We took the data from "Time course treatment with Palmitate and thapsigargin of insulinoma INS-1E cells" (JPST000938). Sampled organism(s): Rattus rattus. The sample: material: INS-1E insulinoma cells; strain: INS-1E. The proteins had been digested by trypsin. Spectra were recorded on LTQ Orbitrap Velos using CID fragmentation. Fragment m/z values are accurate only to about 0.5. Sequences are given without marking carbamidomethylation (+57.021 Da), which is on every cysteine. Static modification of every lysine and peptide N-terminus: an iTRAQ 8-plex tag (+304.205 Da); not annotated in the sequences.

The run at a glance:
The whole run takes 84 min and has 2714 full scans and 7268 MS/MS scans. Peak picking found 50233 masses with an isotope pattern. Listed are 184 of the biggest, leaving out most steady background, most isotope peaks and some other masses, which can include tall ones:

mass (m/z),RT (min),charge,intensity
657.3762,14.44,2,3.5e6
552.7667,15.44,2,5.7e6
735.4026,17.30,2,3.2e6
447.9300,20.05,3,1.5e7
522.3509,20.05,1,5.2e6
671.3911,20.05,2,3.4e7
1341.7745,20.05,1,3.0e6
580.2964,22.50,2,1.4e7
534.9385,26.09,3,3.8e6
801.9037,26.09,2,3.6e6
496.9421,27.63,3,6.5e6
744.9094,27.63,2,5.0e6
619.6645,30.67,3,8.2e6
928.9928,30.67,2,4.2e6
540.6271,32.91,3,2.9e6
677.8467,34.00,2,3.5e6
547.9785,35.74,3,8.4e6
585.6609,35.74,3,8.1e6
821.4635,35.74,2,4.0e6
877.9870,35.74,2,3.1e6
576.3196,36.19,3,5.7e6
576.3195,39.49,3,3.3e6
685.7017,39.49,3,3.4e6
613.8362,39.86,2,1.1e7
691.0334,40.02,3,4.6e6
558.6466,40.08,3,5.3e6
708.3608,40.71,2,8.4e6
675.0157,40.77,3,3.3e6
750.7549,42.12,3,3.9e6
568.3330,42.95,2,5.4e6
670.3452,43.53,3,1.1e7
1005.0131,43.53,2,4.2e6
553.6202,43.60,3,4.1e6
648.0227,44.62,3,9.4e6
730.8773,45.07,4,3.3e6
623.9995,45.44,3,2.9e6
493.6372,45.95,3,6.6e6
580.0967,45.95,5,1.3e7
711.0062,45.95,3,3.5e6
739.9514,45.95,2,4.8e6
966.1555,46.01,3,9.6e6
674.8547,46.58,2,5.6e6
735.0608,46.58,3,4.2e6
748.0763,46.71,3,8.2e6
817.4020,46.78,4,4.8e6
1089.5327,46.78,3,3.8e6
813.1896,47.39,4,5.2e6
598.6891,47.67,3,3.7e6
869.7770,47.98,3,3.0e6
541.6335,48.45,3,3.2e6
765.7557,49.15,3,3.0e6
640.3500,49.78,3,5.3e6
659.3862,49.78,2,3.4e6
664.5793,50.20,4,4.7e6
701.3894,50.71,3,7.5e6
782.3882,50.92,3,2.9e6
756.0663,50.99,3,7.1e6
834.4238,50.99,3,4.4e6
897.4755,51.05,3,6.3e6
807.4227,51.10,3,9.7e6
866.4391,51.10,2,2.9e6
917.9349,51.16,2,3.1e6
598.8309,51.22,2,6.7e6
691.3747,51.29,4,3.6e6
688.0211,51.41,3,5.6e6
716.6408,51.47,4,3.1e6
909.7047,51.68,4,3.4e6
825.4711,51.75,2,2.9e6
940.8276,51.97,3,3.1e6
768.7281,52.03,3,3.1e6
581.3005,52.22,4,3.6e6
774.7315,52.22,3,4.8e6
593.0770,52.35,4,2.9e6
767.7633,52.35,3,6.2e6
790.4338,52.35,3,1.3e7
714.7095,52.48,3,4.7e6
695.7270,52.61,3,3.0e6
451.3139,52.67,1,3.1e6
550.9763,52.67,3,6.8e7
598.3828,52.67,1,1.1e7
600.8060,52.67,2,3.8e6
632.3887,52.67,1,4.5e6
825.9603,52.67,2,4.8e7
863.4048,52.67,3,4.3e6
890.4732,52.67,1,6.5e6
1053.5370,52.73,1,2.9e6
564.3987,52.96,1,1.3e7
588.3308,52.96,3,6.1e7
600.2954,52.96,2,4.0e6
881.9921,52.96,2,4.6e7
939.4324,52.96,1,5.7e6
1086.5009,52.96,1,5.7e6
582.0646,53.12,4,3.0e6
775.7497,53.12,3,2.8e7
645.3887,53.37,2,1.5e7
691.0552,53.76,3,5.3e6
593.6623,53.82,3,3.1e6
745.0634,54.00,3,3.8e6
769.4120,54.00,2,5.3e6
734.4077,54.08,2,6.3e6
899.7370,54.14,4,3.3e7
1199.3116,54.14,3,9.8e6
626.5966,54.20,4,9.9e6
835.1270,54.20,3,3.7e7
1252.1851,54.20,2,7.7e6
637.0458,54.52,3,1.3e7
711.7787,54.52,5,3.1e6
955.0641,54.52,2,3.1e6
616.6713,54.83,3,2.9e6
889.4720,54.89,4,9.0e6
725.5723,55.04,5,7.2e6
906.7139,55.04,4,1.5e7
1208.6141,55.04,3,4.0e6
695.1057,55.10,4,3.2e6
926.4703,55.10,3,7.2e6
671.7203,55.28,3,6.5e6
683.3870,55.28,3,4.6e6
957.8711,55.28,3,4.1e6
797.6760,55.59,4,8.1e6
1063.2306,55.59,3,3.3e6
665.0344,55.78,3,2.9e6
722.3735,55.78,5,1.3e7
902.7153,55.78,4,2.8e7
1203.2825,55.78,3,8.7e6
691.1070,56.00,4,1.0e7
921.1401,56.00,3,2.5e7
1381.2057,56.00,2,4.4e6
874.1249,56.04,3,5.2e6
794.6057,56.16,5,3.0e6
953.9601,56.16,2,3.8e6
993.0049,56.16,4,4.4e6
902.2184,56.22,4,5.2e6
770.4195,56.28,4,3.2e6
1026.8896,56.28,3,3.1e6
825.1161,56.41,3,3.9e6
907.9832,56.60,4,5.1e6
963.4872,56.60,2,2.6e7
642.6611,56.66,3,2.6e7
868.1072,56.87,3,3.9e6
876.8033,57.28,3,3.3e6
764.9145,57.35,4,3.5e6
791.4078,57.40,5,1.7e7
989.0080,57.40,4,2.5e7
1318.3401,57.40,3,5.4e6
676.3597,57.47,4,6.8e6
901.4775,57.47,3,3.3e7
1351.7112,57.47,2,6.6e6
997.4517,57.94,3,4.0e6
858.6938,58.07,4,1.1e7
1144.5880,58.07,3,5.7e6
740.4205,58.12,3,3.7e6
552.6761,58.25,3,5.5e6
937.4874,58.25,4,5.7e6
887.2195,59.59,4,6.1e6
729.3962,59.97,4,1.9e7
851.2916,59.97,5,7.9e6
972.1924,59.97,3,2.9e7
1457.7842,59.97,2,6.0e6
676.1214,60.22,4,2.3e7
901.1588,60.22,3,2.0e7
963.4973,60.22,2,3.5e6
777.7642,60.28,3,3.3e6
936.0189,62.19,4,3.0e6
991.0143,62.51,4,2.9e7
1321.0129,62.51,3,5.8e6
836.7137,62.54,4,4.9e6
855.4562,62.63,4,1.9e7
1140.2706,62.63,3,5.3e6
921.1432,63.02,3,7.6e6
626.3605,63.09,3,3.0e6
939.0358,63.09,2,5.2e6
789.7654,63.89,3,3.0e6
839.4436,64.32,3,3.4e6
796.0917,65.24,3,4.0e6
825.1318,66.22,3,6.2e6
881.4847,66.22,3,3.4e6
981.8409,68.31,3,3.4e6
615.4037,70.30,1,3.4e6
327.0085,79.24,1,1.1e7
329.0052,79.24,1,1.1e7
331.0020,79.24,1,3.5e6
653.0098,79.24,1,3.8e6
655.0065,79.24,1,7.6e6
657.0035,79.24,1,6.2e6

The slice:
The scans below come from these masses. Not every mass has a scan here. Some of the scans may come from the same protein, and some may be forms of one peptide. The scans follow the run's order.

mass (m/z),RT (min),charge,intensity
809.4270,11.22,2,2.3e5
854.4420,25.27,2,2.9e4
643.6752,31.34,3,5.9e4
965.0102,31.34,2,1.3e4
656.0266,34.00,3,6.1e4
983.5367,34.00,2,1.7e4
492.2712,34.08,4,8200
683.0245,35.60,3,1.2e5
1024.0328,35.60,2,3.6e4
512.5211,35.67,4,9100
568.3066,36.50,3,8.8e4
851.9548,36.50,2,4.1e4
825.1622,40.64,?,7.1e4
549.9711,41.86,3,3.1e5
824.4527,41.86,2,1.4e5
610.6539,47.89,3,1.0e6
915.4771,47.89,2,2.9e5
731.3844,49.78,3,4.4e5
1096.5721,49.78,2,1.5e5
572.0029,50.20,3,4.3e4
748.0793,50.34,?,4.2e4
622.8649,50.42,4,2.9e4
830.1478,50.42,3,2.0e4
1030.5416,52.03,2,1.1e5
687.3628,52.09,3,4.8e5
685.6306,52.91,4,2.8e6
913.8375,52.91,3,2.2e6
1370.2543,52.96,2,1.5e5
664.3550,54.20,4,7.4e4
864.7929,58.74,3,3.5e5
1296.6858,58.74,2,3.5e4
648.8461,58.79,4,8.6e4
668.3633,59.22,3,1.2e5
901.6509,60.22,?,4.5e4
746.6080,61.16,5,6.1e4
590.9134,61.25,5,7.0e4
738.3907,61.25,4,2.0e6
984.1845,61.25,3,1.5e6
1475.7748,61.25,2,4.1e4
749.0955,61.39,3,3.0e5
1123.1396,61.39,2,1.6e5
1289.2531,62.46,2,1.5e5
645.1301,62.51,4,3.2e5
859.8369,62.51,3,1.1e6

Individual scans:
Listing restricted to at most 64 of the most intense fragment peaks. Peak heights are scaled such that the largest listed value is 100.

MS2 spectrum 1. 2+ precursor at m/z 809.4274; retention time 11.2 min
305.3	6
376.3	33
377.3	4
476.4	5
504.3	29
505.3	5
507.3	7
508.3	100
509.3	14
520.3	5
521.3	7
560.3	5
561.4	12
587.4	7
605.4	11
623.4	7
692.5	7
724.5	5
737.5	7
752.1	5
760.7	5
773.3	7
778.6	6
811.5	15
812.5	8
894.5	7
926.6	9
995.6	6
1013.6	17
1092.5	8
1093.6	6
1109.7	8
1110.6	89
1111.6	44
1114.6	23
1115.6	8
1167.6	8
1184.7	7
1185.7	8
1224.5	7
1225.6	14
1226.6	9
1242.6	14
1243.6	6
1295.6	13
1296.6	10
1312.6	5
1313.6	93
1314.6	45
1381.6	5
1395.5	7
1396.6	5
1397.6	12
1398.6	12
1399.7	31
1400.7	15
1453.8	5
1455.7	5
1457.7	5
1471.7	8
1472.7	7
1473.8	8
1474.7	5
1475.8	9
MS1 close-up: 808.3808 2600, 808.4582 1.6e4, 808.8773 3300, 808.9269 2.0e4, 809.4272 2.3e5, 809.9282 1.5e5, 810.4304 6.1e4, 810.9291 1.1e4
Assignment: AQTSDSTDGK - secure, 99%
Explained peaks: b1 (376.3), b1 isotope (377.3), a2 (476.4), b2 (504.3), b2 isotope (505.3), y7++ (507.3), y2 (508.3), y2 isotope (509.3), b3-H2O (587.4), b3 (605.4), y3 (623.4), b4 (692.5), y4 (724.5), y5 (811.5), y5 isotope (812.5), b6 (894.5), y6 (926.6), y7 (1013.6), b8-H2O (1092.5), b8 (1110.6), b8 isotope (1111.6), y8 (1114.6), y8 isotope (1115.6), b9 (1167.6), y9-NH3 (1225.6), y9-NH3 isotope (1226.6), y9 (1242.6), y9 isotope (1243.6)

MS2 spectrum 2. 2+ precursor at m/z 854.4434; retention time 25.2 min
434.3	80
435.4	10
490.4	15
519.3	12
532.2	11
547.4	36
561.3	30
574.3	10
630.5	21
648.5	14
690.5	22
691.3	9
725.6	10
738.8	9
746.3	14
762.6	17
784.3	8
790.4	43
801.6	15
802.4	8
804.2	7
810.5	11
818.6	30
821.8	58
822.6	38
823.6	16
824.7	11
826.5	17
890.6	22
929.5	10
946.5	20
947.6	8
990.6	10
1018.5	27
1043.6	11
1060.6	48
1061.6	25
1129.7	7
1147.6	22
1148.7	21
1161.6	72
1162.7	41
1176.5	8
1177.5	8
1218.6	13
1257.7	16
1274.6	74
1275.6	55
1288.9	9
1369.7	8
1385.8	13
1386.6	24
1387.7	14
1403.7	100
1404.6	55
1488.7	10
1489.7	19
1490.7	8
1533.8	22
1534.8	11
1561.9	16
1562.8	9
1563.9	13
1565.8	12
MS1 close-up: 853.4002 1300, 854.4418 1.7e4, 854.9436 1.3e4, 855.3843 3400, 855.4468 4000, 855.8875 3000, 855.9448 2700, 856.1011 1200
Assignment: ELTNQQEASVER - secure, 99%
Explained peaks: b1 (434.3), b1 isotope (435.4), y4 (490.4), a2 (519.3), b2 (547.4), y5 (561.3), b3-H2O (630.5), b3 (648.5), y6 (690.5), y6 isotope (691.3), b4 (762.6), y7 (818.6), b5 (890.6), y8-NH3 (929.5), y8 (946.5), y8 isotope (947.6), a6 (990.6), b6 (1018.5), y9 (1060.6), y9 isotope (1061.6), b7-H2O (1129.7), b7 (1147.6), y10 (1161.6), y10 isotope (1162.7), b8 (1218.6), y11-NH3 (1257.7), y11 (1274.6), y11 isotope (1275.6), b11 (1533.8), b11 isotope (1534.8)

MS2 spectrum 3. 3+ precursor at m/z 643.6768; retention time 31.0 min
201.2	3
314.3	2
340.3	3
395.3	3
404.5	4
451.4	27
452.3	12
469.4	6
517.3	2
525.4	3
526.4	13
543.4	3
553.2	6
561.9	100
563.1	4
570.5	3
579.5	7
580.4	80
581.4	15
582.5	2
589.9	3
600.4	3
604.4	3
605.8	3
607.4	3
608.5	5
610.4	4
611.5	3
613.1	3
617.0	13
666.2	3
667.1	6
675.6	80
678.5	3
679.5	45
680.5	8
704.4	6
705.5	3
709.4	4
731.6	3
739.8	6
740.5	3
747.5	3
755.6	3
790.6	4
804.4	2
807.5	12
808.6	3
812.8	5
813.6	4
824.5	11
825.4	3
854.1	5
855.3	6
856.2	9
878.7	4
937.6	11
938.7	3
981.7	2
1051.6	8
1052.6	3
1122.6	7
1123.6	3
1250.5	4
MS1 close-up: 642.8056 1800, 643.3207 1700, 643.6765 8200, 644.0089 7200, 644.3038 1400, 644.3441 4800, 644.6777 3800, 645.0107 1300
Assignment: M(ox)QEDLNAQVEK - secure, 99%
Explained peaks: y3++ (340.3), y1 (451.4), b5++ (469.4), b6-H2O++ (517.3), b6++ (526.4), b7++ (561.9), y2 or b2 (580.4), b8-H2O++ (617.0), y9++ or b9++ (675.6), y3 (679.5), y3 isotope (680.5), b3 (709.4), y4 (807.5), y4 isotope (808.6), b4 (824.5), b4 isotope (825.4), y5 (878.7), b5 (937.6), b5 isotope (938.7), b6 (1051.6), b6 isotope (1052.6), b7 (1122.6), b7 isotope (1123.6)

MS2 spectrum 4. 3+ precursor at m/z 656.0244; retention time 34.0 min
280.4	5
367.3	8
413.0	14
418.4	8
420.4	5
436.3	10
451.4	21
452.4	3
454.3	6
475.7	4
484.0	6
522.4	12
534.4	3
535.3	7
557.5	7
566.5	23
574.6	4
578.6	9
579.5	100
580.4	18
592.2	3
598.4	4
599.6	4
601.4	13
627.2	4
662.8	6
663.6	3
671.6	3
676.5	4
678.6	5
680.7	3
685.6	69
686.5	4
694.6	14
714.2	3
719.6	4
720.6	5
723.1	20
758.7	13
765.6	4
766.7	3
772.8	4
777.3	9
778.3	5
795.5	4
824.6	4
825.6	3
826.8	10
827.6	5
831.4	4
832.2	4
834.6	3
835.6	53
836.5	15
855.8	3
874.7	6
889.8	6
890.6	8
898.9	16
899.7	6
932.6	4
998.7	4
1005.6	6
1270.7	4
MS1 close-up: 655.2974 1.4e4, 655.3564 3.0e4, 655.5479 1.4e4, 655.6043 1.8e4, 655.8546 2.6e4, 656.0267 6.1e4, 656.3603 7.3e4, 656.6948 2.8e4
Assignment: IGGSTDPPGDSVGAK - secure, 99%
Explained peaks: b1 (418.4), y1 (451.4), y1 isotope (452.4), y2 (522.4), y9++ (566.5), y3 (579.5), y3 isotope (580.4), b10++ or b4-H2O (601.4), y4 (678.6), b12-H2O++ (685.6), b12++ (694.6), b5 (720.6), b13++ (723.1), b14++ (758.7), y5 (765.6), b6 (835.6), b6 isotope (836.5), b7 (932.6), b11-H2O (1270.7)

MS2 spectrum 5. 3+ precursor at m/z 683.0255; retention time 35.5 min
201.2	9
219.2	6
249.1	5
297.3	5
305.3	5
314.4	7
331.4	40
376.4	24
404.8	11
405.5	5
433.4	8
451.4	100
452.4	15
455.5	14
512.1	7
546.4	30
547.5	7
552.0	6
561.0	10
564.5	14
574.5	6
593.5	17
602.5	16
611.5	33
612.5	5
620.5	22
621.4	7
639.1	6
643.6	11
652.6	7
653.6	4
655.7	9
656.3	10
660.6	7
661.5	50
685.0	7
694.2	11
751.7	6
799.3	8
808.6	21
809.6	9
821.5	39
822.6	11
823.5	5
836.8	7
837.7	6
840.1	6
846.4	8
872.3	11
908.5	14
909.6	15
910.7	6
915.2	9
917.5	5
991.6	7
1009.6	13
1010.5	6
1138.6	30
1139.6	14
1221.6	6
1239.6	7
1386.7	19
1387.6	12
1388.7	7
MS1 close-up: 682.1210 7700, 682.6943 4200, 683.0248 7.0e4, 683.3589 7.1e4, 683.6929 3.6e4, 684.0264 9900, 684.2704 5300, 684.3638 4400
Assignment: AGLN(deam)CSTETM(ox)PIK - probable, 85%
Explained peaks: y3++ or b4++ (331.4), b1 (376.4), y4++ (404.8), b2 (433.4), y1 (451.4), y1 isotope (452.4), y5++ (455.5), b3 (546.4), b8-H2O++ (561.0), y2 (564.5), b9-H2O++ (611.5), b9++ (620.5), y3-H2O or b4-H2O (643.6), y3 (661.5), y9++ or b10++ (694.2), y10++ (751.7), b12++ or y11-H2O++ (799.3), y4 (808.6), y4 isotope (809.6), b5 (821.5), b5 isotope (822.6), b6 (908.5), y5 (909.6), y5 isotope (910.7), b7-H2O (991.6), b7 (1009.6), b7 isotope (1010.5), b8 (1138.6), b8 isotope (1139.6), b9-H2O (1221.6), b9 (1239.6), b10 (1386.7), b10 isotope (1387.6)

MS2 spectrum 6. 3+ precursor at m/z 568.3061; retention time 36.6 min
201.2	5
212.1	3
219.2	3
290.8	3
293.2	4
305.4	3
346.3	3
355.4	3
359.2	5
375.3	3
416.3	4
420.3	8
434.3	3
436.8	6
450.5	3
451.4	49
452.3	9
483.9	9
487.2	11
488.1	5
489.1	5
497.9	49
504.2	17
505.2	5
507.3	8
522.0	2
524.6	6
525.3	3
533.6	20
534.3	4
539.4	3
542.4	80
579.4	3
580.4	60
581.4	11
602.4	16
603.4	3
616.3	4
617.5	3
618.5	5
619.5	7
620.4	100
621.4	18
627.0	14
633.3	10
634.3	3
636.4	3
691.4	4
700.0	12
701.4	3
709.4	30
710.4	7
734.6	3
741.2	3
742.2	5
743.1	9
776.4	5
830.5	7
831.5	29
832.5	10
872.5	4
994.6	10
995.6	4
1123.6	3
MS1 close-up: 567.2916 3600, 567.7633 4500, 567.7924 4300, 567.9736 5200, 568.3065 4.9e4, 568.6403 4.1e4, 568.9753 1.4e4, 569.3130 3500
Assignment: DSLPNYEEK - secure, 99%
Explained peaks: b5++ (416.3), b1 (420.3), y1-NH3 (434.3), y4++ (436.8), y1 (451.4), y1 isotope (452.3), b6++ (497.9), b2 (507.3), y6-H2O++ (533.6), y6++ (542.4), y2 (580.4), y2 isotope (581.4), b3-H2O (602.4), b3-H2O isotope (603.4), b3 (620.4), b3 isotope (621.4), b8++ (627.0), y8-H2O++ (633.3), y3-H2O (691.4), y3 (709.4), y3 isotope (710.4), b5 (831.5), b5 isotope (832.5), y4 (872.5), b6 (994.6), b6 isotope (995.6), b7 (1123.6)

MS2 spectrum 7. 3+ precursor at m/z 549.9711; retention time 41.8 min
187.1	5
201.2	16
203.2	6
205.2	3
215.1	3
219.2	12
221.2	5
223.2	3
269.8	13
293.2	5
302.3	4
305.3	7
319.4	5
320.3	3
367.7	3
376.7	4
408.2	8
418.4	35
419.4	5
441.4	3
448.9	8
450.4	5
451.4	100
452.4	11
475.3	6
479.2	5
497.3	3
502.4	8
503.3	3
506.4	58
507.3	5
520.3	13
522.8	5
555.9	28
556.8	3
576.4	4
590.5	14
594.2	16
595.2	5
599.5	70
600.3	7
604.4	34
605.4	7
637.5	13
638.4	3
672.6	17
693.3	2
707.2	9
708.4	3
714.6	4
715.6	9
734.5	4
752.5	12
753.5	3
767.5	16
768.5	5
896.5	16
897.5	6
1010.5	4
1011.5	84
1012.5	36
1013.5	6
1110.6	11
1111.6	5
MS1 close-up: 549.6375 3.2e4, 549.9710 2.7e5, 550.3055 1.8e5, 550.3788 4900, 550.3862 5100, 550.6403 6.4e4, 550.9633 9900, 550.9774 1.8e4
Assignment: LGEYEDVSK - secure, 99%
Explained peaks: y2++ (269.8), y3++ (319.4), y4++ (376.7), b1 (418.4), b1 isotope (419.4), y5++ (441.4), b5++ (448.9), y1 (451.4), y1 isotope (452.4), b2 (475.3), b6-H2O++ (497.3), b6++ (506.4), y2-H2O (520.3), y6++ (522.8), b7++ (555.9), a3 (576.4), b8-H2O++ (590.5), b8++ (599.5), b3 (604.4), b3 isotope (605.4), y3 (637.5), y3 isotope (638.4), y4-H2O (734.5), y4 (752.5), y4 isotope (753.5), b4 (767.5), b4 isotope (768.5), b5 (896.5), b5 isotope (897.5), b6 (1011.5), b6 isotope (1012.5), b7 (1110.6), b7 isotope (1111.6)

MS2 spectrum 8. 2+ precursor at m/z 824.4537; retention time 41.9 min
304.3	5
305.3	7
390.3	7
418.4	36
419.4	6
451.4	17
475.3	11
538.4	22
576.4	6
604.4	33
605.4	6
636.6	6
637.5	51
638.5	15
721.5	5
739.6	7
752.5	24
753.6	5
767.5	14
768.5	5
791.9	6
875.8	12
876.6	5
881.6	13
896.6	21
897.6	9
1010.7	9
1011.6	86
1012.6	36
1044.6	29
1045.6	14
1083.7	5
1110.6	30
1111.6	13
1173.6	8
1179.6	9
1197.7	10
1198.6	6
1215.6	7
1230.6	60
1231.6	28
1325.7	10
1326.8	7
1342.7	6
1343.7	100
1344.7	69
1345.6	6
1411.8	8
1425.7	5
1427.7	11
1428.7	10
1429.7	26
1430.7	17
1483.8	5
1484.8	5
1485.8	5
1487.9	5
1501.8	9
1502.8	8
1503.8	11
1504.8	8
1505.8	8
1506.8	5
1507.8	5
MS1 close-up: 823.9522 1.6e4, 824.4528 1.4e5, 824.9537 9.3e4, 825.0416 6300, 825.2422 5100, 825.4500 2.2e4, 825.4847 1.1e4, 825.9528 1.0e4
The same neutral mass as scan 7, at another charge and at about the same time. Shared peaks include that scan's b3, b4, b5, b6, b7, y1, y3 and y4.
Assignment: LGEYEDVSK - secure, 99%
Explained peaks: a1 (390.3), b1 (418.4), b1 isotope (419.4), y1 (451.4), b2 (475.3), y2 (538.4), a3 (576.4), b3 (604.4), b3 isotope (605.4), y3 (637.5), y3 isotope (638.5), y4 (752.5), y4 isotope (753.6), b4 (767.5), b4 isotope (768.5), y5 (881.6), b5 (896.6), b5 isotope (897.6), b6 (1011.6), b6 isotope (1012.6), y6 (1044.6), y6 isotope (1045.6), b7 (1110.6), b7 isotope (1111.6), y7 (1173.6), b8-H2O (1179.6), b8 (1197.7), b8 isotope (1198.6), y8 (1230.6), y8 isotope (1231.6)

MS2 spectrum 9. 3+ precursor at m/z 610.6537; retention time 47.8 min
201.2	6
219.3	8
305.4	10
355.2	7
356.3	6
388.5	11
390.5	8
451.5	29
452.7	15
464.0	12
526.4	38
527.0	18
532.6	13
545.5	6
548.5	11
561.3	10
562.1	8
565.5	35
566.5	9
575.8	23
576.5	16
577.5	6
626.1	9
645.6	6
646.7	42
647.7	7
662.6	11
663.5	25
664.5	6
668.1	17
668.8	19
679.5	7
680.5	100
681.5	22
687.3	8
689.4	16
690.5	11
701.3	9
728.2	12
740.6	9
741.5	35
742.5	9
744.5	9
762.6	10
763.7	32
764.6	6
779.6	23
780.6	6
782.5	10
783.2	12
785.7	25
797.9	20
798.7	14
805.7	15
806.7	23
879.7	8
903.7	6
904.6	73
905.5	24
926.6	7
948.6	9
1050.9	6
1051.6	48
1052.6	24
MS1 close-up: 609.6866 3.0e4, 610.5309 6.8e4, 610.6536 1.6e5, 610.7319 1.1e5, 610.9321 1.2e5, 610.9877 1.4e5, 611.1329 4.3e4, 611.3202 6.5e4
Assignment: SDSFYFVDNK - secure, 99%
Explained peaks: y4++ (390.5), y1 (451.5), b5++ (452.7), y5++ (464.0), b6++ (526.4), y6++ (545.5), y2-NH3 (548.5), y2 (565.5), y2 isotope (566.5), b7++ (575.8), y8++ (662.6), y3-NH3 (663.5), y3-NH3 isotope (664.5), y3 (680.5), y3 isotope (681.5), b4 (741.5), b4 isotope (742.5), y4-NH3 (762.6), y4 (779.6), y4 isotope (780.6), b5 (904.6), b5 isotope (905.5), y5 (926.6), b6 (1051.6), b6 isotope (1052.6)

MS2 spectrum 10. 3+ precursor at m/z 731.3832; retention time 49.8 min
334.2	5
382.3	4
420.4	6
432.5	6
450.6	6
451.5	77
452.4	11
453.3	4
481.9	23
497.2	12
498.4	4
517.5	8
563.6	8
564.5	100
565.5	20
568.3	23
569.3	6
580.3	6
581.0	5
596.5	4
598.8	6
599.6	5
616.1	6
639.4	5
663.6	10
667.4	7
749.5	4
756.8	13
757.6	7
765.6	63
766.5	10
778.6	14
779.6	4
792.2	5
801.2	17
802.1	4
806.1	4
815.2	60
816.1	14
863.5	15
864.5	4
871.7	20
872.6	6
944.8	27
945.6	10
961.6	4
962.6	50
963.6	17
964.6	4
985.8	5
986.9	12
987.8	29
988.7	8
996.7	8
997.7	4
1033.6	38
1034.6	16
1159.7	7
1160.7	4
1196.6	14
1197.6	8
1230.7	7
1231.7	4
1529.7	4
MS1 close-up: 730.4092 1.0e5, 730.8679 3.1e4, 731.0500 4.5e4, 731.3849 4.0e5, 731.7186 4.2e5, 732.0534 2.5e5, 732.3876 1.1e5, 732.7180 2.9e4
Assignment: DTNNNVAYW(diox)DVLK - probable, 90%
Explained peaks: b1 (420.4), y1 (451.5), y1 isotope (452.4), b6++ (481.9), b7++ (517.5), y2 (564.5), y2 isotope (565.5), y7++ (616.1), y3 (663.6), b4 (749.5), b10++ (765.6), y4 (778.6), b11-H2O++ (806.1), b11++ (815.2), b5 (863.5), b5 isotope (864.5), b12++ (871.7), b6 (962.6), b6 isotope (963.6), y5 (996.7), y5 isotope (997.7), b7 (1033.6), b7 isotope (1034.6), y6 (1159.7), y6 isotope (1160.7), b8 (1196.6), b8 isotope (1197.6), y7 (1230.7), y7 isotope (1231.7), b10 (1529.7)

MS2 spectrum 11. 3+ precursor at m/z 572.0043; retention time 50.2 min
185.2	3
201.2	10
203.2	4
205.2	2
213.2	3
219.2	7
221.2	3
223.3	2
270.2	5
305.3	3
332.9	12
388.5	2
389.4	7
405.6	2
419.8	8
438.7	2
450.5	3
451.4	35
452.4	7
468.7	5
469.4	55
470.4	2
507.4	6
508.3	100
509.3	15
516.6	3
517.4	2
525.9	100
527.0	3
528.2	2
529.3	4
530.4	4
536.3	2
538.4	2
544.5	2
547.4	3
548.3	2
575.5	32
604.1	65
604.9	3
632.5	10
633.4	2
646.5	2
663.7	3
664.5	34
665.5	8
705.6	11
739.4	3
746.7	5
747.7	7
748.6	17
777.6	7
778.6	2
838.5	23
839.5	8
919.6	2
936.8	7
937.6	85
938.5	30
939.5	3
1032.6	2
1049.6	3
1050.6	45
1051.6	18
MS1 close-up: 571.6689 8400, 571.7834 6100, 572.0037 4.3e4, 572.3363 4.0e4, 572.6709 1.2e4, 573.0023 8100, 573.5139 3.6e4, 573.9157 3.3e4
Assignment: FGDDVVLVGGK - secure, 99%
Explained peaks: y4++ (332.9), y5++ (389.4), b5++ (419.8), y1 (451.4), b6++ (469.4), y2 (508.3), b7++ (525.9), y3-H2O (547.4), b8++ (575.5), b9++ (604.1), b10++ (632.5), y4-H2O (646.5), y4 (664.5), y4 isotope (665.5), b4 (739.4), y5 (777.6), y5 isotope (778.6), b5 (838.5), b5 isotope (839.5), b6 (937.6), b6 isotope (938.5), b7-H2O (1032.6), b7 (1050.6), b7 isotope (1051.6)

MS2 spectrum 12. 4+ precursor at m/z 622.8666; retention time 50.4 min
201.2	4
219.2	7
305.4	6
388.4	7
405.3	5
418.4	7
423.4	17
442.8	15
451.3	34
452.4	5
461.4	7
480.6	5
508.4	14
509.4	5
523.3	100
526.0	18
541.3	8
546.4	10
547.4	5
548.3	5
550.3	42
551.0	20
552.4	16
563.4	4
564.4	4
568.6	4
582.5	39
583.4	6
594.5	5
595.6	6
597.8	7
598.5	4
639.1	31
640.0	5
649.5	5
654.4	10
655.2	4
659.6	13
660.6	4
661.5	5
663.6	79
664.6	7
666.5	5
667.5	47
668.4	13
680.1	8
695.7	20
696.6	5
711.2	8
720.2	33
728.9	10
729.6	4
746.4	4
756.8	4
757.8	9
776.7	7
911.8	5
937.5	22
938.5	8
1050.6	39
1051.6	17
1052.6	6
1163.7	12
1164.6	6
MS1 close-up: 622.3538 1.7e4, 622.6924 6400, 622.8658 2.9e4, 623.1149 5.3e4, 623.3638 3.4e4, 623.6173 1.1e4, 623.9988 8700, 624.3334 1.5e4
Assignment: ICDDELILIKN(deam)TK - secure, 98%
Explained peaks: b1 (418.4), y6+++ (442.8), y1 (451.3), y1 isotope (452.4), b6++ (526.0), a2 (550.3), y2 (552.4), b7++ (582.5), b8++ (639.1), y3-H2O (649.5), y6-H2O++ (654.4), y6++ (663.6), y3 (667.5), y3 isotope (668.4), b9++ (695.7), y7++ (720.2), y8++ (776.7), b10++ (911.8), b5 (937.5), b5 isotope (938.5), b6 (1050.6), b6 isotope (1051.6), b7 (1163.7), b7 isotope (1164.6)

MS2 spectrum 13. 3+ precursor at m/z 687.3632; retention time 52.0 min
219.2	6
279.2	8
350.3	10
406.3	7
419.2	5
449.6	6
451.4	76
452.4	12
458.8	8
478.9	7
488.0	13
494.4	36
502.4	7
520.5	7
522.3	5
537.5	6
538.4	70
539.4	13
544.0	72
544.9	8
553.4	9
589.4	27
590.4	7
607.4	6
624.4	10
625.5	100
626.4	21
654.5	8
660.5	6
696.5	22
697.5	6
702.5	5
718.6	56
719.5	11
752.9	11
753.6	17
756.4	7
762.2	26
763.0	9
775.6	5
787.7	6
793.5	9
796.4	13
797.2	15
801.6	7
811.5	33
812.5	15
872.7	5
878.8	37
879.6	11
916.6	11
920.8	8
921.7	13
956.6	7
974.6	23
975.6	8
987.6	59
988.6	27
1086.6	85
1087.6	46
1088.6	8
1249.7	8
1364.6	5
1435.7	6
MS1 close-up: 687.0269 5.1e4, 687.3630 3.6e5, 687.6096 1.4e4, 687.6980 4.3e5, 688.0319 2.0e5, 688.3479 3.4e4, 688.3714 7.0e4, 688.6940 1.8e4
Assignment: TFTFDAVYDASSK - secure, 99%
Explained peaks: b1 (406.3), y1 (451.4), y1 isotope (452.4), b5++ (458.8), y6-H2O++ (478.9), y6++ (488.0), b6++ (494.4), y2-H2O (520.5), y7++ (537.5), y2 (538.4), y2 isotope (539.4), b7++ (544.0), b2 (553.4), y3-H2O (607.4), y3 (625.5), b3 (654.5), y4 (696.5), y4 isotope (697.5), b10++ (718.6), b11-H2O++ (752.9), b11++ (762.2), y5-H2O (793.5), b12-H2O++ (796.4), b4 (801.6), y5 (811.5), y5 isotope (812.5), b5 (916.6), y6-H2O (956.6), y6 (974.6), y6 isotope (975.6), b6 (987.6), b6 isotope (988.6), b7 (1086.6), b7 isotope (1087.6), b8 (1249.7), b9 (1364.6), b10 (1435.7)

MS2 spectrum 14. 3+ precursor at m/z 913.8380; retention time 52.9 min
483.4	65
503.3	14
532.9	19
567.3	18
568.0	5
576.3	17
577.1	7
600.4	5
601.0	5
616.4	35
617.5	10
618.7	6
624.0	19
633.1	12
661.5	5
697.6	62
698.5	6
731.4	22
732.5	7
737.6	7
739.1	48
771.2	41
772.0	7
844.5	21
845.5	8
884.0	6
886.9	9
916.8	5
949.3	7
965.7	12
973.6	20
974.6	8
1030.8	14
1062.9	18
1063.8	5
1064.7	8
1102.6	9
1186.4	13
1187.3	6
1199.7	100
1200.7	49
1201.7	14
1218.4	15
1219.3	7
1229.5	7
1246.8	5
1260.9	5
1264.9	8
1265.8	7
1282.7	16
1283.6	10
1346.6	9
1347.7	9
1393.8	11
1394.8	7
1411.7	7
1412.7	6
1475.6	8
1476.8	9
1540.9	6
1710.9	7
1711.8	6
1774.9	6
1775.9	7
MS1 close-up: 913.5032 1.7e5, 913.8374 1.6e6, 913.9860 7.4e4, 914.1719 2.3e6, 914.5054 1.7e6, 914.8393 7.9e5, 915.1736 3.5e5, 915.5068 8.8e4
Assignment: KLDVSIEM(ox)PEELDISQLR - secure, 99%
Explained peaks: b3++ (483.4), y4 (503.3), b4++ (532.9), b5++ (576.3), y10++ (600.4), y5 (616.4), y5 isotope (617.5), b6++ (633.1), b7++ (697.6), y6 (731.4), y6 isotope (732.5), b1 (737.6), b8++ (771.2), y7 (844.5), y7 isotope (845.5), b10++ (884.0), b3 (965.7), y8 (973.6), y8 isotope (974.6), b13++ (1062.9), b4 (1064.7), y9 (1102.6), y10 (1199.7), y10 isotope (1200.7), b6-H2O (1246.8), b6 (1264.9), b6 isotope (1265.8), y11 (1346.6), y11 isotope (1347.7), b7 (1393.8), b7 isotope (1394.8), y12 (1475.6), y12 isotope (1476.8), b8 (1540.9), y15 (1774.9), y15 isotope (1775.9)

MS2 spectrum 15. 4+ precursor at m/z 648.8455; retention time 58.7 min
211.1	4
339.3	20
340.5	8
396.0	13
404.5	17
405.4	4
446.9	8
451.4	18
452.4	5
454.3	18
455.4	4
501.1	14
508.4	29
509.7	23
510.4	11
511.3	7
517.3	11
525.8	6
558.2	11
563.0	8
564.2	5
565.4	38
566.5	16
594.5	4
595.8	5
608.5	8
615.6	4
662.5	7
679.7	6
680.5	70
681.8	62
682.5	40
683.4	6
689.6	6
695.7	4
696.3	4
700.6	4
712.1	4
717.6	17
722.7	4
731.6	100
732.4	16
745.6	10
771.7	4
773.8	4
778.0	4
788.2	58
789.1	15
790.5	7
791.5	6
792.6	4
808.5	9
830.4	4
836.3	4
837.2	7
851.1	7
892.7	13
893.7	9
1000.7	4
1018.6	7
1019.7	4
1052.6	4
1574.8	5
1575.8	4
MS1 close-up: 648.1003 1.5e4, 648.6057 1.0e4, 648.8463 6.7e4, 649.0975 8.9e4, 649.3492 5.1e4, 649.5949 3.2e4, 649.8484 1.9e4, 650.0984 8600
Assignment: VLDLM(ox)CYM(ox)VLPIQDGGK - secure, 99%
Explained peaks: y1 (451.4), y1 isotope (452.4), y2 (508.4), b2 (517.3), y3 (565.4), b7++ (608.5), y4-H2O (662.5), y4 (680.5), b8++ (681.8), y10++ (689.6), a4 (717.6), b9++ (731.6), b4 (745.6), b10++ (788.2), y5-H2O (790.5), y5 (808.5), y12++ (851.1), b5 (892.7), b5 isotope (893.7), y7-H2O (1000.7), y7 (1018.6), y7 isotope (1019.7), b6 (1052.6), b10 (1574.8), b10 isotope (1575.8)

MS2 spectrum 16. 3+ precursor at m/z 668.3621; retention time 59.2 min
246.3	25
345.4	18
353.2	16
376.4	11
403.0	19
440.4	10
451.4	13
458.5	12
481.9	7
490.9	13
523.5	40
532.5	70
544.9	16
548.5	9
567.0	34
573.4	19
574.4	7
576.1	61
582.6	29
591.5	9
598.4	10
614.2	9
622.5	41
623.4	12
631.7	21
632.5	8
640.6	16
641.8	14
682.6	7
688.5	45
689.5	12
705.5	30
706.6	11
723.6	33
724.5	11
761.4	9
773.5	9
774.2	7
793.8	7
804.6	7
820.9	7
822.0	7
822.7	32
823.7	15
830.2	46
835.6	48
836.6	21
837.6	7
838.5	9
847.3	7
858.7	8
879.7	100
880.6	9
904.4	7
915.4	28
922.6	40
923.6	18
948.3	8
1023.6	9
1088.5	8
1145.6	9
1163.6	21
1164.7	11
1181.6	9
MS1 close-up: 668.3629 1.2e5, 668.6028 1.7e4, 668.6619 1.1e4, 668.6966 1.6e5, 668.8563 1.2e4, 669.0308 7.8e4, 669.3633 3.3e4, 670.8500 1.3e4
Assignment: AFVTVGTTSFDDLVAR - secure, 99%
Explained peaks: y2 (246.3), y3 (345.4), b1 (376.4), y4-H2O or b6++ (440.4), y4 (458.5), b2 (523.5), b8-H2O++ (532.5), y5 (573.4), y5 isotope (574.4), b9-H2O++ (576.1), y11-H2O++ (582.6), y11++ (591.5), b3 (622.5), b3 isotope (623.4), y13-H2O++ (682.6), y6 (688.5), y6 isotope (689.5), b4-H2O (705.5), b4-H2O isotope (706.6), b4 (723.6), b4 isotope (724.5), b12++ (773.5), b5-H2O (804.6), b5 (822.7), b5 isotope (823.7), b13++ (830.2), y7 (835.6), y7 isotope (836.6), b14++ or b6 (879.7), b15++ (915.4), y8 (922.6), y8 isotope (923.6), y9 (1023.6), y11 (1181.6)

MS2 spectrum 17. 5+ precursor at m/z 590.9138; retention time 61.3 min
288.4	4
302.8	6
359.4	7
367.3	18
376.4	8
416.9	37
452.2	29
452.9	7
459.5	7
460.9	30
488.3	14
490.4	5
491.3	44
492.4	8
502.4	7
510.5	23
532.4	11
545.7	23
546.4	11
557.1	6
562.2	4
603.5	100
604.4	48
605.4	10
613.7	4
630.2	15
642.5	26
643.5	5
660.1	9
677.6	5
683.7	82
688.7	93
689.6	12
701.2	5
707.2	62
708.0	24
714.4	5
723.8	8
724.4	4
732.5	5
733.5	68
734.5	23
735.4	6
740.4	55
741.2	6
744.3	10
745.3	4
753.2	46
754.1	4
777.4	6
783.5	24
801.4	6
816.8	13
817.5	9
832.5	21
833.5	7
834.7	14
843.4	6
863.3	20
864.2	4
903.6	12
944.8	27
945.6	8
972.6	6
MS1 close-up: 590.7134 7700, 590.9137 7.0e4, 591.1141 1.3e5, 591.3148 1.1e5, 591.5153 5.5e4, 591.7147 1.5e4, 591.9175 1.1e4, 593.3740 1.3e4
Assignment: ADIEVACYGYEGIDAVKEALR - secure, 99%
Explained peaks: y2 (288.4), y3 (359.4), b1 (376.4), b5++ (416.9), y5++ (460.9), y4 (488.3), b2 (491.3), b2 isotope (492.4), y6++ (510.5), b7++ (532.4), y8++ (603.5), y14+++ (630.2), b9++ (642.5), y9++ (660.1), y15+++ (683.7), y10++ (688.7), y16+++ (707.2), b4 (733.5), b4 isotope (734.5), y17+++ (740.4), y11++ (753.2), b12++ (816.8), b5 (832.5), b5 isotope (833.5), y12++ (834.7), y13++ (863.3), b6 (903.6), y14++ (944.8)

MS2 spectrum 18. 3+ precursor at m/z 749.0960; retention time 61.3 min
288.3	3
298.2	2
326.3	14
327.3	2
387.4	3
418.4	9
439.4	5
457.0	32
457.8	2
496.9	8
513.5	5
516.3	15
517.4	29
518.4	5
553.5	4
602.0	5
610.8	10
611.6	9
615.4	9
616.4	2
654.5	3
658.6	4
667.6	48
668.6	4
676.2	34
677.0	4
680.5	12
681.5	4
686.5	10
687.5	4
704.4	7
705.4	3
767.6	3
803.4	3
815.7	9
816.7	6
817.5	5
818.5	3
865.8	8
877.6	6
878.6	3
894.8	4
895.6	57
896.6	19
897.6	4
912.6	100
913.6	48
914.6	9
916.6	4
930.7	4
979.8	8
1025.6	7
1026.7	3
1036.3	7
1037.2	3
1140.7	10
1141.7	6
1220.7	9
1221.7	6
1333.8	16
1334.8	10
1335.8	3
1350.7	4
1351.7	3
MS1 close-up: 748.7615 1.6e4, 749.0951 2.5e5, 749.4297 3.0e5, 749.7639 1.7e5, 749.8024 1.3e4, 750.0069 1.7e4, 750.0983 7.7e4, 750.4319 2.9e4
Assignment: LVYSQPLDLPEAVEVIR - secure, 99%
Explained peaks: y2 (288.3), y3 (387.4), b1 (418.4), y8++ (457.0), b6++ (496.9), y9++ (513.5), y4 (516.3), b2 (517.4), b2 isotope (518.4), b8-H2O++ (602.0), b8++ (610.8), y5 (615.4), y5 isotope (616.4), b9++ (667.6), y12++ (676.2), b3 (680.5), b3 isotope (681.5), y6 (686.5), y6 isotope (687.5), b4 (767.6), y7 or b12++ (815.7), b13++ (865.8), b5-H2O (877.6), b5 (895.6), b5 isotope (896.6), y8 (912.6), y8 isotope (913.6), b15++ (979.8), y9 (1025.6), y9 isotope (1026.7), b16++ (1036.3), y10 (1140.7), y10 isotope (1141.7), b8 (1220.7), b8 isotope (1221.7), b9 or y12-NH3 (1333.8), y12 (1350.7), y12 isotope (1351.7)

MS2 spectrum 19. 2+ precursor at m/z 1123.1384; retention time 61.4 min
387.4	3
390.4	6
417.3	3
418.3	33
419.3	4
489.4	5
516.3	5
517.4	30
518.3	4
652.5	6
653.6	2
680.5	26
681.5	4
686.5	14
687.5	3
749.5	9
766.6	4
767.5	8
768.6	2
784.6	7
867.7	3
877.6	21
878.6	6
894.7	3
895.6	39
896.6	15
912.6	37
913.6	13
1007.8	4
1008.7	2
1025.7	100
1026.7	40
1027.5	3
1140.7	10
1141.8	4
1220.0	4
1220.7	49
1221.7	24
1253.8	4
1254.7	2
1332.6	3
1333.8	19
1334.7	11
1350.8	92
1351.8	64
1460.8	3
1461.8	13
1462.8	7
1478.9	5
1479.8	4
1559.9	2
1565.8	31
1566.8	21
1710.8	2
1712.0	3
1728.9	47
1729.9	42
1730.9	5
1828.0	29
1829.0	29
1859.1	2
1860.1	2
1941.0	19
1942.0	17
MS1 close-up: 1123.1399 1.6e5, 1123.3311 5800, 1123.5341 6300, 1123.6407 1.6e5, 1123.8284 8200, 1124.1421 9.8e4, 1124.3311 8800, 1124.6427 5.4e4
The same neutral mass as scan 18, at another charge and at about the same time. The peaks in common include that scan's b8, y3, y4, y6, y8, y9, y10 and y12.
Assignment: LVYSQPLDLPEAVEVIR - secure, 99%
Explained peaks: y3 (387.4), a1 (390.4), b1 (418.3), b1 isotope (419.3), a2 (489.4), y4 (516.3), b2 (517.4), b2 isotope (518.3), a3 (652.5), b3 (680.5), b3 isotope (681.5), y6 (686.5), y6 isotope (687.5), b4-H2O (749.5), b4 (767.5), b4 isotope (768.6), b5-H2O (877.6), b5 (895.6), b5 isotope (896.6), y8 (912.6), y8 isotope (913.6), y9-H2O (1007.8), y9-H2O isotope (1008.7), y9 (1025.7), y9 isotope (1026.7), y10 (1140.7), y10 isotope (1141.8), b8 (1220.7), b8 isotope (1221.7), y11 (1253.8), y11 isotope (1254.7), b9 (1333.8), b9 isotope (1334.7), y12 (1350.8), y12 isotope (1351.8), y13-H2O (1460.8), y13-NH3 (1461.8), y13-NH3 isotope (1462.8), y13 (1478.9), y13 isotope (1479.8), b11 (1559.9), y14 (1565.8), y14 isotope (1566.8), y15-H2O (1710.8), y15 (1728.9), y15 isotope (1729.9), y16 (1828.0), y16 isotope (1829.0), b14 (1859.1), b14 isotope (1860.1), b15-NH3 (1941.0), b15-NH3 isotope (1942.0)

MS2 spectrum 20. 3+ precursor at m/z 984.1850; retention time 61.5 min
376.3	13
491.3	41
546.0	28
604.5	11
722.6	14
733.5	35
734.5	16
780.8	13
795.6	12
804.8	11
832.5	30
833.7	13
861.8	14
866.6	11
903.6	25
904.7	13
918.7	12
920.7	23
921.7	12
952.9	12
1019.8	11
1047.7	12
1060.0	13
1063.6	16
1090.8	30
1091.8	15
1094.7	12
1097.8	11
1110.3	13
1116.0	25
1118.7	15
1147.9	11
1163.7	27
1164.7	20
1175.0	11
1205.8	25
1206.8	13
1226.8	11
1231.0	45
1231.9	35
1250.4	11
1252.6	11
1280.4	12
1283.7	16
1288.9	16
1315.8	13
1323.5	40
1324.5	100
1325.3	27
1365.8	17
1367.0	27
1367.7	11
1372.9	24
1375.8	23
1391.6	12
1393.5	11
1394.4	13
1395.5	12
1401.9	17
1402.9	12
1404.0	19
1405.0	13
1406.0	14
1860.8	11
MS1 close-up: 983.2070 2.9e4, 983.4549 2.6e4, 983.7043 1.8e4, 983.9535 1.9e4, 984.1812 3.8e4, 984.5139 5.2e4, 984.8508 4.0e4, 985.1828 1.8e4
Same neutral mass as scan 17, at another charge and at about the same time. The peaks in common include that scan's b1, b2, b4, b5 and b6.
Assignment: ADIEVACYGYEGIDAVKEALR - secure, 99%
Explained peaks: b1 (376.3), b2 (491.3), y7++ (546.0), b3 (604.5), b4 (733.5), b4 isotope (734.5), b5 (832.5), b5 isotope (833.7), b6 (903.6), b6 isotope (904.7), y5 (920.7), y5 isotope (921.7), y6 (1019.8), y16++ (1060.0), b7 (1063.6), y7 (1090.8), y7 isotope (1091.8), y8 (1205.8), y8 isotope (1206.8), b8 (1226.8), y19++ (1231.0), b9 (1283.7), b19-H2O++ (1323.5), y10 (1375.8), b14 (1860.8)

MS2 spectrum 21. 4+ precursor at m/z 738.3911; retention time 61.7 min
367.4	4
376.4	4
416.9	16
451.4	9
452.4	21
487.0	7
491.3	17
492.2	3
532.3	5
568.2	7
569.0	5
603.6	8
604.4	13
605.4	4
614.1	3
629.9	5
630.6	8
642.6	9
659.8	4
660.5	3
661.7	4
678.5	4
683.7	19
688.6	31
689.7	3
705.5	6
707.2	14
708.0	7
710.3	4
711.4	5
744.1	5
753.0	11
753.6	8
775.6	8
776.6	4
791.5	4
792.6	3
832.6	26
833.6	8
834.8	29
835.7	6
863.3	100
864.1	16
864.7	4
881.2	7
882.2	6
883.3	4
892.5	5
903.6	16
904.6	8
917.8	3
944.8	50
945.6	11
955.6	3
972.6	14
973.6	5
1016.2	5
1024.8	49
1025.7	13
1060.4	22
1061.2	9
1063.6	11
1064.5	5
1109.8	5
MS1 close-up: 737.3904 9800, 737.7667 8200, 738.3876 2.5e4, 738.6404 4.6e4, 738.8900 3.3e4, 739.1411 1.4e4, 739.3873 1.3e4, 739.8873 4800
The same neutral mass as scan 20, at another charge and at about the same time. The peaks in common include scan 20's b1, b2, b3, b5, b6, b7 and y16++.
Assignment: ADIEVACYGYEGIDAVKEALR - secure, 99%
Explained peaks: b1 (376.4), b5++ (416.9), b2 (491.3), b2 isotope (492.2), b3 (604.4), b3 isotope (605.4), y15+++ (683.7), y10++ (688.6), y16+++ (707.2), y11++ (753.0), b5 (832.6), b5 isotope (833.6), y12++ (834.8), y13++ (863.3), b6 (903.6), b6 isotope (904.6), y14++ (944.8), y15++ (1024.8), y16++ (1060.4), b7 (1063.6), b7 isotope (1064.5), y17++ (1109.8)

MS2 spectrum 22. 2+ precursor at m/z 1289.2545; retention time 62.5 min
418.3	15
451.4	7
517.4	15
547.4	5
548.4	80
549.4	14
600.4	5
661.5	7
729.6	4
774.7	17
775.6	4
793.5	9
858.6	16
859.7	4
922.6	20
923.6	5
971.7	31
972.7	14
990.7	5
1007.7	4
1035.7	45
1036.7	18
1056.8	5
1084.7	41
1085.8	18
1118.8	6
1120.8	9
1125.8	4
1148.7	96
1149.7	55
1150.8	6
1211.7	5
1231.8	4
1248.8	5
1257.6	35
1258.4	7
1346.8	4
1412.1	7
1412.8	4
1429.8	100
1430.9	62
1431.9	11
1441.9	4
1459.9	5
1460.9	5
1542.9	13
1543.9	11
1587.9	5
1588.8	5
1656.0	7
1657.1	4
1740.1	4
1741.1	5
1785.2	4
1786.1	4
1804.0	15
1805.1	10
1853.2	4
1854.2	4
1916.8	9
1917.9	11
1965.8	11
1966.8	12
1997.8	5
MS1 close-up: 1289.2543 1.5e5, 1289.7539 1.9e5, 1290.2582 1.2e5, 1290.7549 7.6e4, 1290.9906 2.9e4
Assignment: LVM(ox)EELLPTLQTDLLPK - secure, 99%
Explained peaks: b1 (418.3), y1 (451.4), b2 (517.4), y2 (548.4), y2 isotope (549.4), y3 (661.5), y4 (774.7), b4 (793.5), b5 (922.6), b5 isotope (923.6), y6 (990.7), a6 (1007.7), b6 (1035.7), b6 isotope (1036.7), y7 (1118.8), a7 (1120.8), b7 (1148.7), b7 isotope (1149.7), y8 (1231.8), b9 (1346.8), y10 (1429.8), y10 isotope (1430.9), b10-H2O (1441.9), b10 (1459.9), b10 isotope (1460.9), y11 (1542.9), y11 isotope (1543.9), b11 (1587.9), b11 isotope (1588.8), y12 (1656.0), y12 isotope (1657.1), y13 (1785.2), b13 (1804.0), b13 isotope (1805.1)

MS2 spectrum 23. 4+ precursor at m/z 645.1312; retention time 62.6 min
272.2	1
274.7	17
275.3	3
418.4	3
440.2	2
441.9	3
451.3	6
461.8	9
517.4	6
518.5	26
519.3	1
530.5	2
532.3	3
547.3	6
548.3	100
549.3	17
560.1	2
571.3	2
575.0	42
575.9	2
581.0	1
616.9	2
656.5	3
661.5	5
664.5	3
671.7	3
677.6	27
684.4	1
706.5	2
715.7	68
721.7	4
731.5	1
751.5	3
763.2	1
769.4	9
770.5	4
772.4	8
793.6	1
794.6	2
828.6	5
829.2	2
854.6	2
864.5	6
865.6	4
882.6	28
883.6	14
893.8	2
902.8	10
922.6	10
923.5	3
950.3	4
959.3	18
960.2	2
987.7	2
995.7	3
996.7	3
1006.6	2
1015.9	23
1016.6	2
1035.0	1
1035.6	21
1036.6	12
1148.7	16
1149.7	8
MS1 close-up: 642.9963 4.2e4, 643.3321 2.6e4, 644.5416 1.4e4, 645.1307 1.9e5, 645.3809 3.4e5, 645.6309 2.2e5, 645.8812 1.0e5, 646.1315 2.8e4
Same neutral mass as scan 22, in a different charge state and at about the same time. Shared peaks include scan 22's b1, b2, b5, b6, b7, y1, y2 and y3.
Assignment: LVM(ox)EELLPTLQTDLLPK - secure, 99%
Explained peaks: y2++ (274.7), b1 (418.4), y1 (451.3), b5++ (461.8), b2 (517.4), b6++ (518.5), y2 (548.3), y2 isotope (549.3), b7++ (575.0), y3 (661.5), b3 (664.5), y10-H2O++ (706.5), y10++ (715.7), y12++ (828.6), b13++ (902.8), b5 (922.6), b5 isotope (923.5), b14-H2O++ (950.3), b14++ (959.3), b15++ (1015.9), b6 (1035.6), b6 isotope (1036.6), b7 (1148.7), b7 isotope (1149.7)

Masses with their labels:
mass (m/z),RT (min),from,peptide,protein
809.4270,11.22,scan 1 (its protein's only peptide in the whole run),AQTSDSTDGK,Bod1l1 (rests on one peptide)
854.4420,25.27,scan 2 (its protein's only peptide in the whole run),ELTNQQEASVER,Dctn1 (rests on one peptide)
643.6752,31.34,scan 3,M(ox)QEDLNAQVEK,Ratsg2
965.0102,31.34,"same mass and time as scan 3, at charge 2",M(ox)QEDLNAQVEK,Ratsg2
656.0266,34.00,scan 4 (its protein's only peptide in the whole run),IGGSTDPPGDSVGAK,Clip3 (rests on one peptide)
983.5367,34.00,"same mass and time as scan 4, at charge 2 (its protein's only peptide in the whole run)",IGGSTDPPGDSVGAK,Clip3 (rests on one peptide)
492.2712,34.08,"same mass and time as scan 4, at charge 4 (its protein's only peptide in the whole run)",IGGSTDPPGDSVGAK,Clip3 (rests on one peptide)
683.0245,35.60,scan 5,AGLN(deam)CSTETM(ox)PIK,Eif2s1
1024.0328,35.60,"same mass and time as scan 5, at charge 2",AGLN(deam)CSTETM(ox)PIK,Eif2s1
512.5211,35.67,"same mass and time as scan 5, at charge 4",AGLN(deam)CSTETM(ox)PIK,Eif2s1
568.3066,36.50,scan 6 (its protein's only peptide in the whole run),DSLPNYEEK,Adi1 (rests on one peptide)
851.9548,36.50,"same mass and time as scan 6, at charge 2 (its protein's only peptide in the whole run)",DSLPNYEEK,Adi1 (rests on one peptide)
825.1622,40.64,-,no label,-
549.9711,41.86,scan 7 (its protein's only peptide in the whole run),LGEYEDVSK,Tbcb (rests on one peptide)
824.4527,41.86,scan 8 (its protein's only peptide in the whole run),LGEYEDVSK,Tbcb (rests on one peptide)
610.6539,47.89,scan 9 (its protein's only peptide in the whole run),SDSFYFVDNK,Unc119b (rests on one peptide)
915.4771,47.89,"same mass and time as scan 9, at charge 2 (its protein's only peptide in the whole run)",SDSFYFVDNK,Unc119b (rests on one peptide)
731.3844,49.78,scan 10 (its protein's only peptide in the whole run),DTNNNVAYW(diox)DVLK,Wdr48 (rests on one peptide)
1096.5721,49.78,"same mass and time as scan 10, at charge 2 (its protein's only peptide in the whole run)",DTNNNVAYW(diox)DVLK,Wdr48 (rests on one peptide)
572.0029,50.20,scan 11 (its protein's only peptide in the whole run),FGDDVVLVGGK,Eif2ak3 (rests on one peptide)
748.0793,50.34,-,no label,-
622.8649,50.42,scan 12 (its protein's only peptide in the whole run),ICDDELILIKN(deam)TK,Tcp1 (rests on one peptide)
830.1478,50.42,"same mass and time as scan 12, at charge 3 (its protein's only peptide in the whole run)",ICDDELILIKN(deam)TK,Tcp1 (rests on one peptide)
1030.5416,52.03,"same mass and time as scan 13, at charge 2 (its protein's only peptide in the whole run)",TFTFDAVYDASSK,Kif3c (rests on one peptide)
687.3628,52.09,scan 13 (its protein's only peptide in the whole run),TFTFDAVYDASSK,Kif3c (rests on one peptide)
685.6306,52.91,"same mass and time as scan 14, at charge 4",KLDVSIEM(ox)PEELDISQLR,Usp5
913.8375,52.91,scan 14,KLDVSIEM(ox)PEELDISQLR,Usp5
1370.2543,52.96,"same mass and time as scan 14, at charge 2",KLDVSIEM(ox)PEELDISQLR,Usp5
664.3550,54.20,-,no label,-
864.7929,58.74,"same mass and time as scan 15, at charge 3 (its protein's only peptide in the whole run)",VLDLM(ox)CYM(ox)VLPIQDGGK,Ints10 (rests on one peptide)
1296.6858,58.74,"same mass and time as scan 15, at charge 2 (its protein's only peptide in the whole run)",VLDLM(ox)CYM(ox)VLPIQDGGK,Ints10 (rests on one peptide)
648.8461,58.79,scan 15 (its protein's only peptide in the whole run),VLDLM(ox)CYM(ox)VLPIQDGGK,Ints10 (rests on one peptide)
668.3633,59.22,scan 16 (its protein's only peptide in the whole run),AFVTVGTTSFDDLVAR,Alg13 (rests on one peptide)
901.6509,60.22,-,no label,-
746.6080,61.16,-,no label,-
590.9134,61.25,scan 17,ADIEVACYGYEGIDAVKEALR,Eif2s1
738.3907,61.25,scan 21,ADIEVACYGYEGIDAVKEALR,Eif2s1
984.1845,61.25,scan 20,ADIEVACYGYEGIDAVKEALR,Eif2s1
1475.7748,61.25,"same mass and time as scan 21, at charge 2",ADIEVACYGYEGIDAVKEALR,Eif2s1
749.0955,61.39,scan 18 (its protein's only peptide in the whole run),LVYSQPLDLPEAVEVIR,Dmxl2 (rests on one peptide)
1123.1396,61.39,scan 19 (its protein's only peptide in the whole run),LVYSQPLDLPEAVEVIR,Dmxl2 (rests on one peptide)
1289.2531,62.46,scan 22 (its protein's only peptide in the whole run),LVM(ox)EELLPTLQTDLLPK,Niban1 (rests on one peptide)
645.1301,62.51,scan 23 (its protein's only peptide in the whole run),LVM(ox)EELLPTLQTDLLPK,Niban1 (rests on one peptide)
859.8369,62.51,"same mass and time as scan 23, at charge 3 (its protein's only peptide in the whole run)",LVM(ox)EELLPTLQTDLLPK,Niban1 (rests on one peptide)

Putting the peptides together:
- Scans 5, 17, 20 and 21: 2 peptides of Eukaryotic translation initiation factor 2 subunit 1 (Eif2s1, P68101, Rattus norvegicus). These scans cover residues 193-226 of its 315 residues.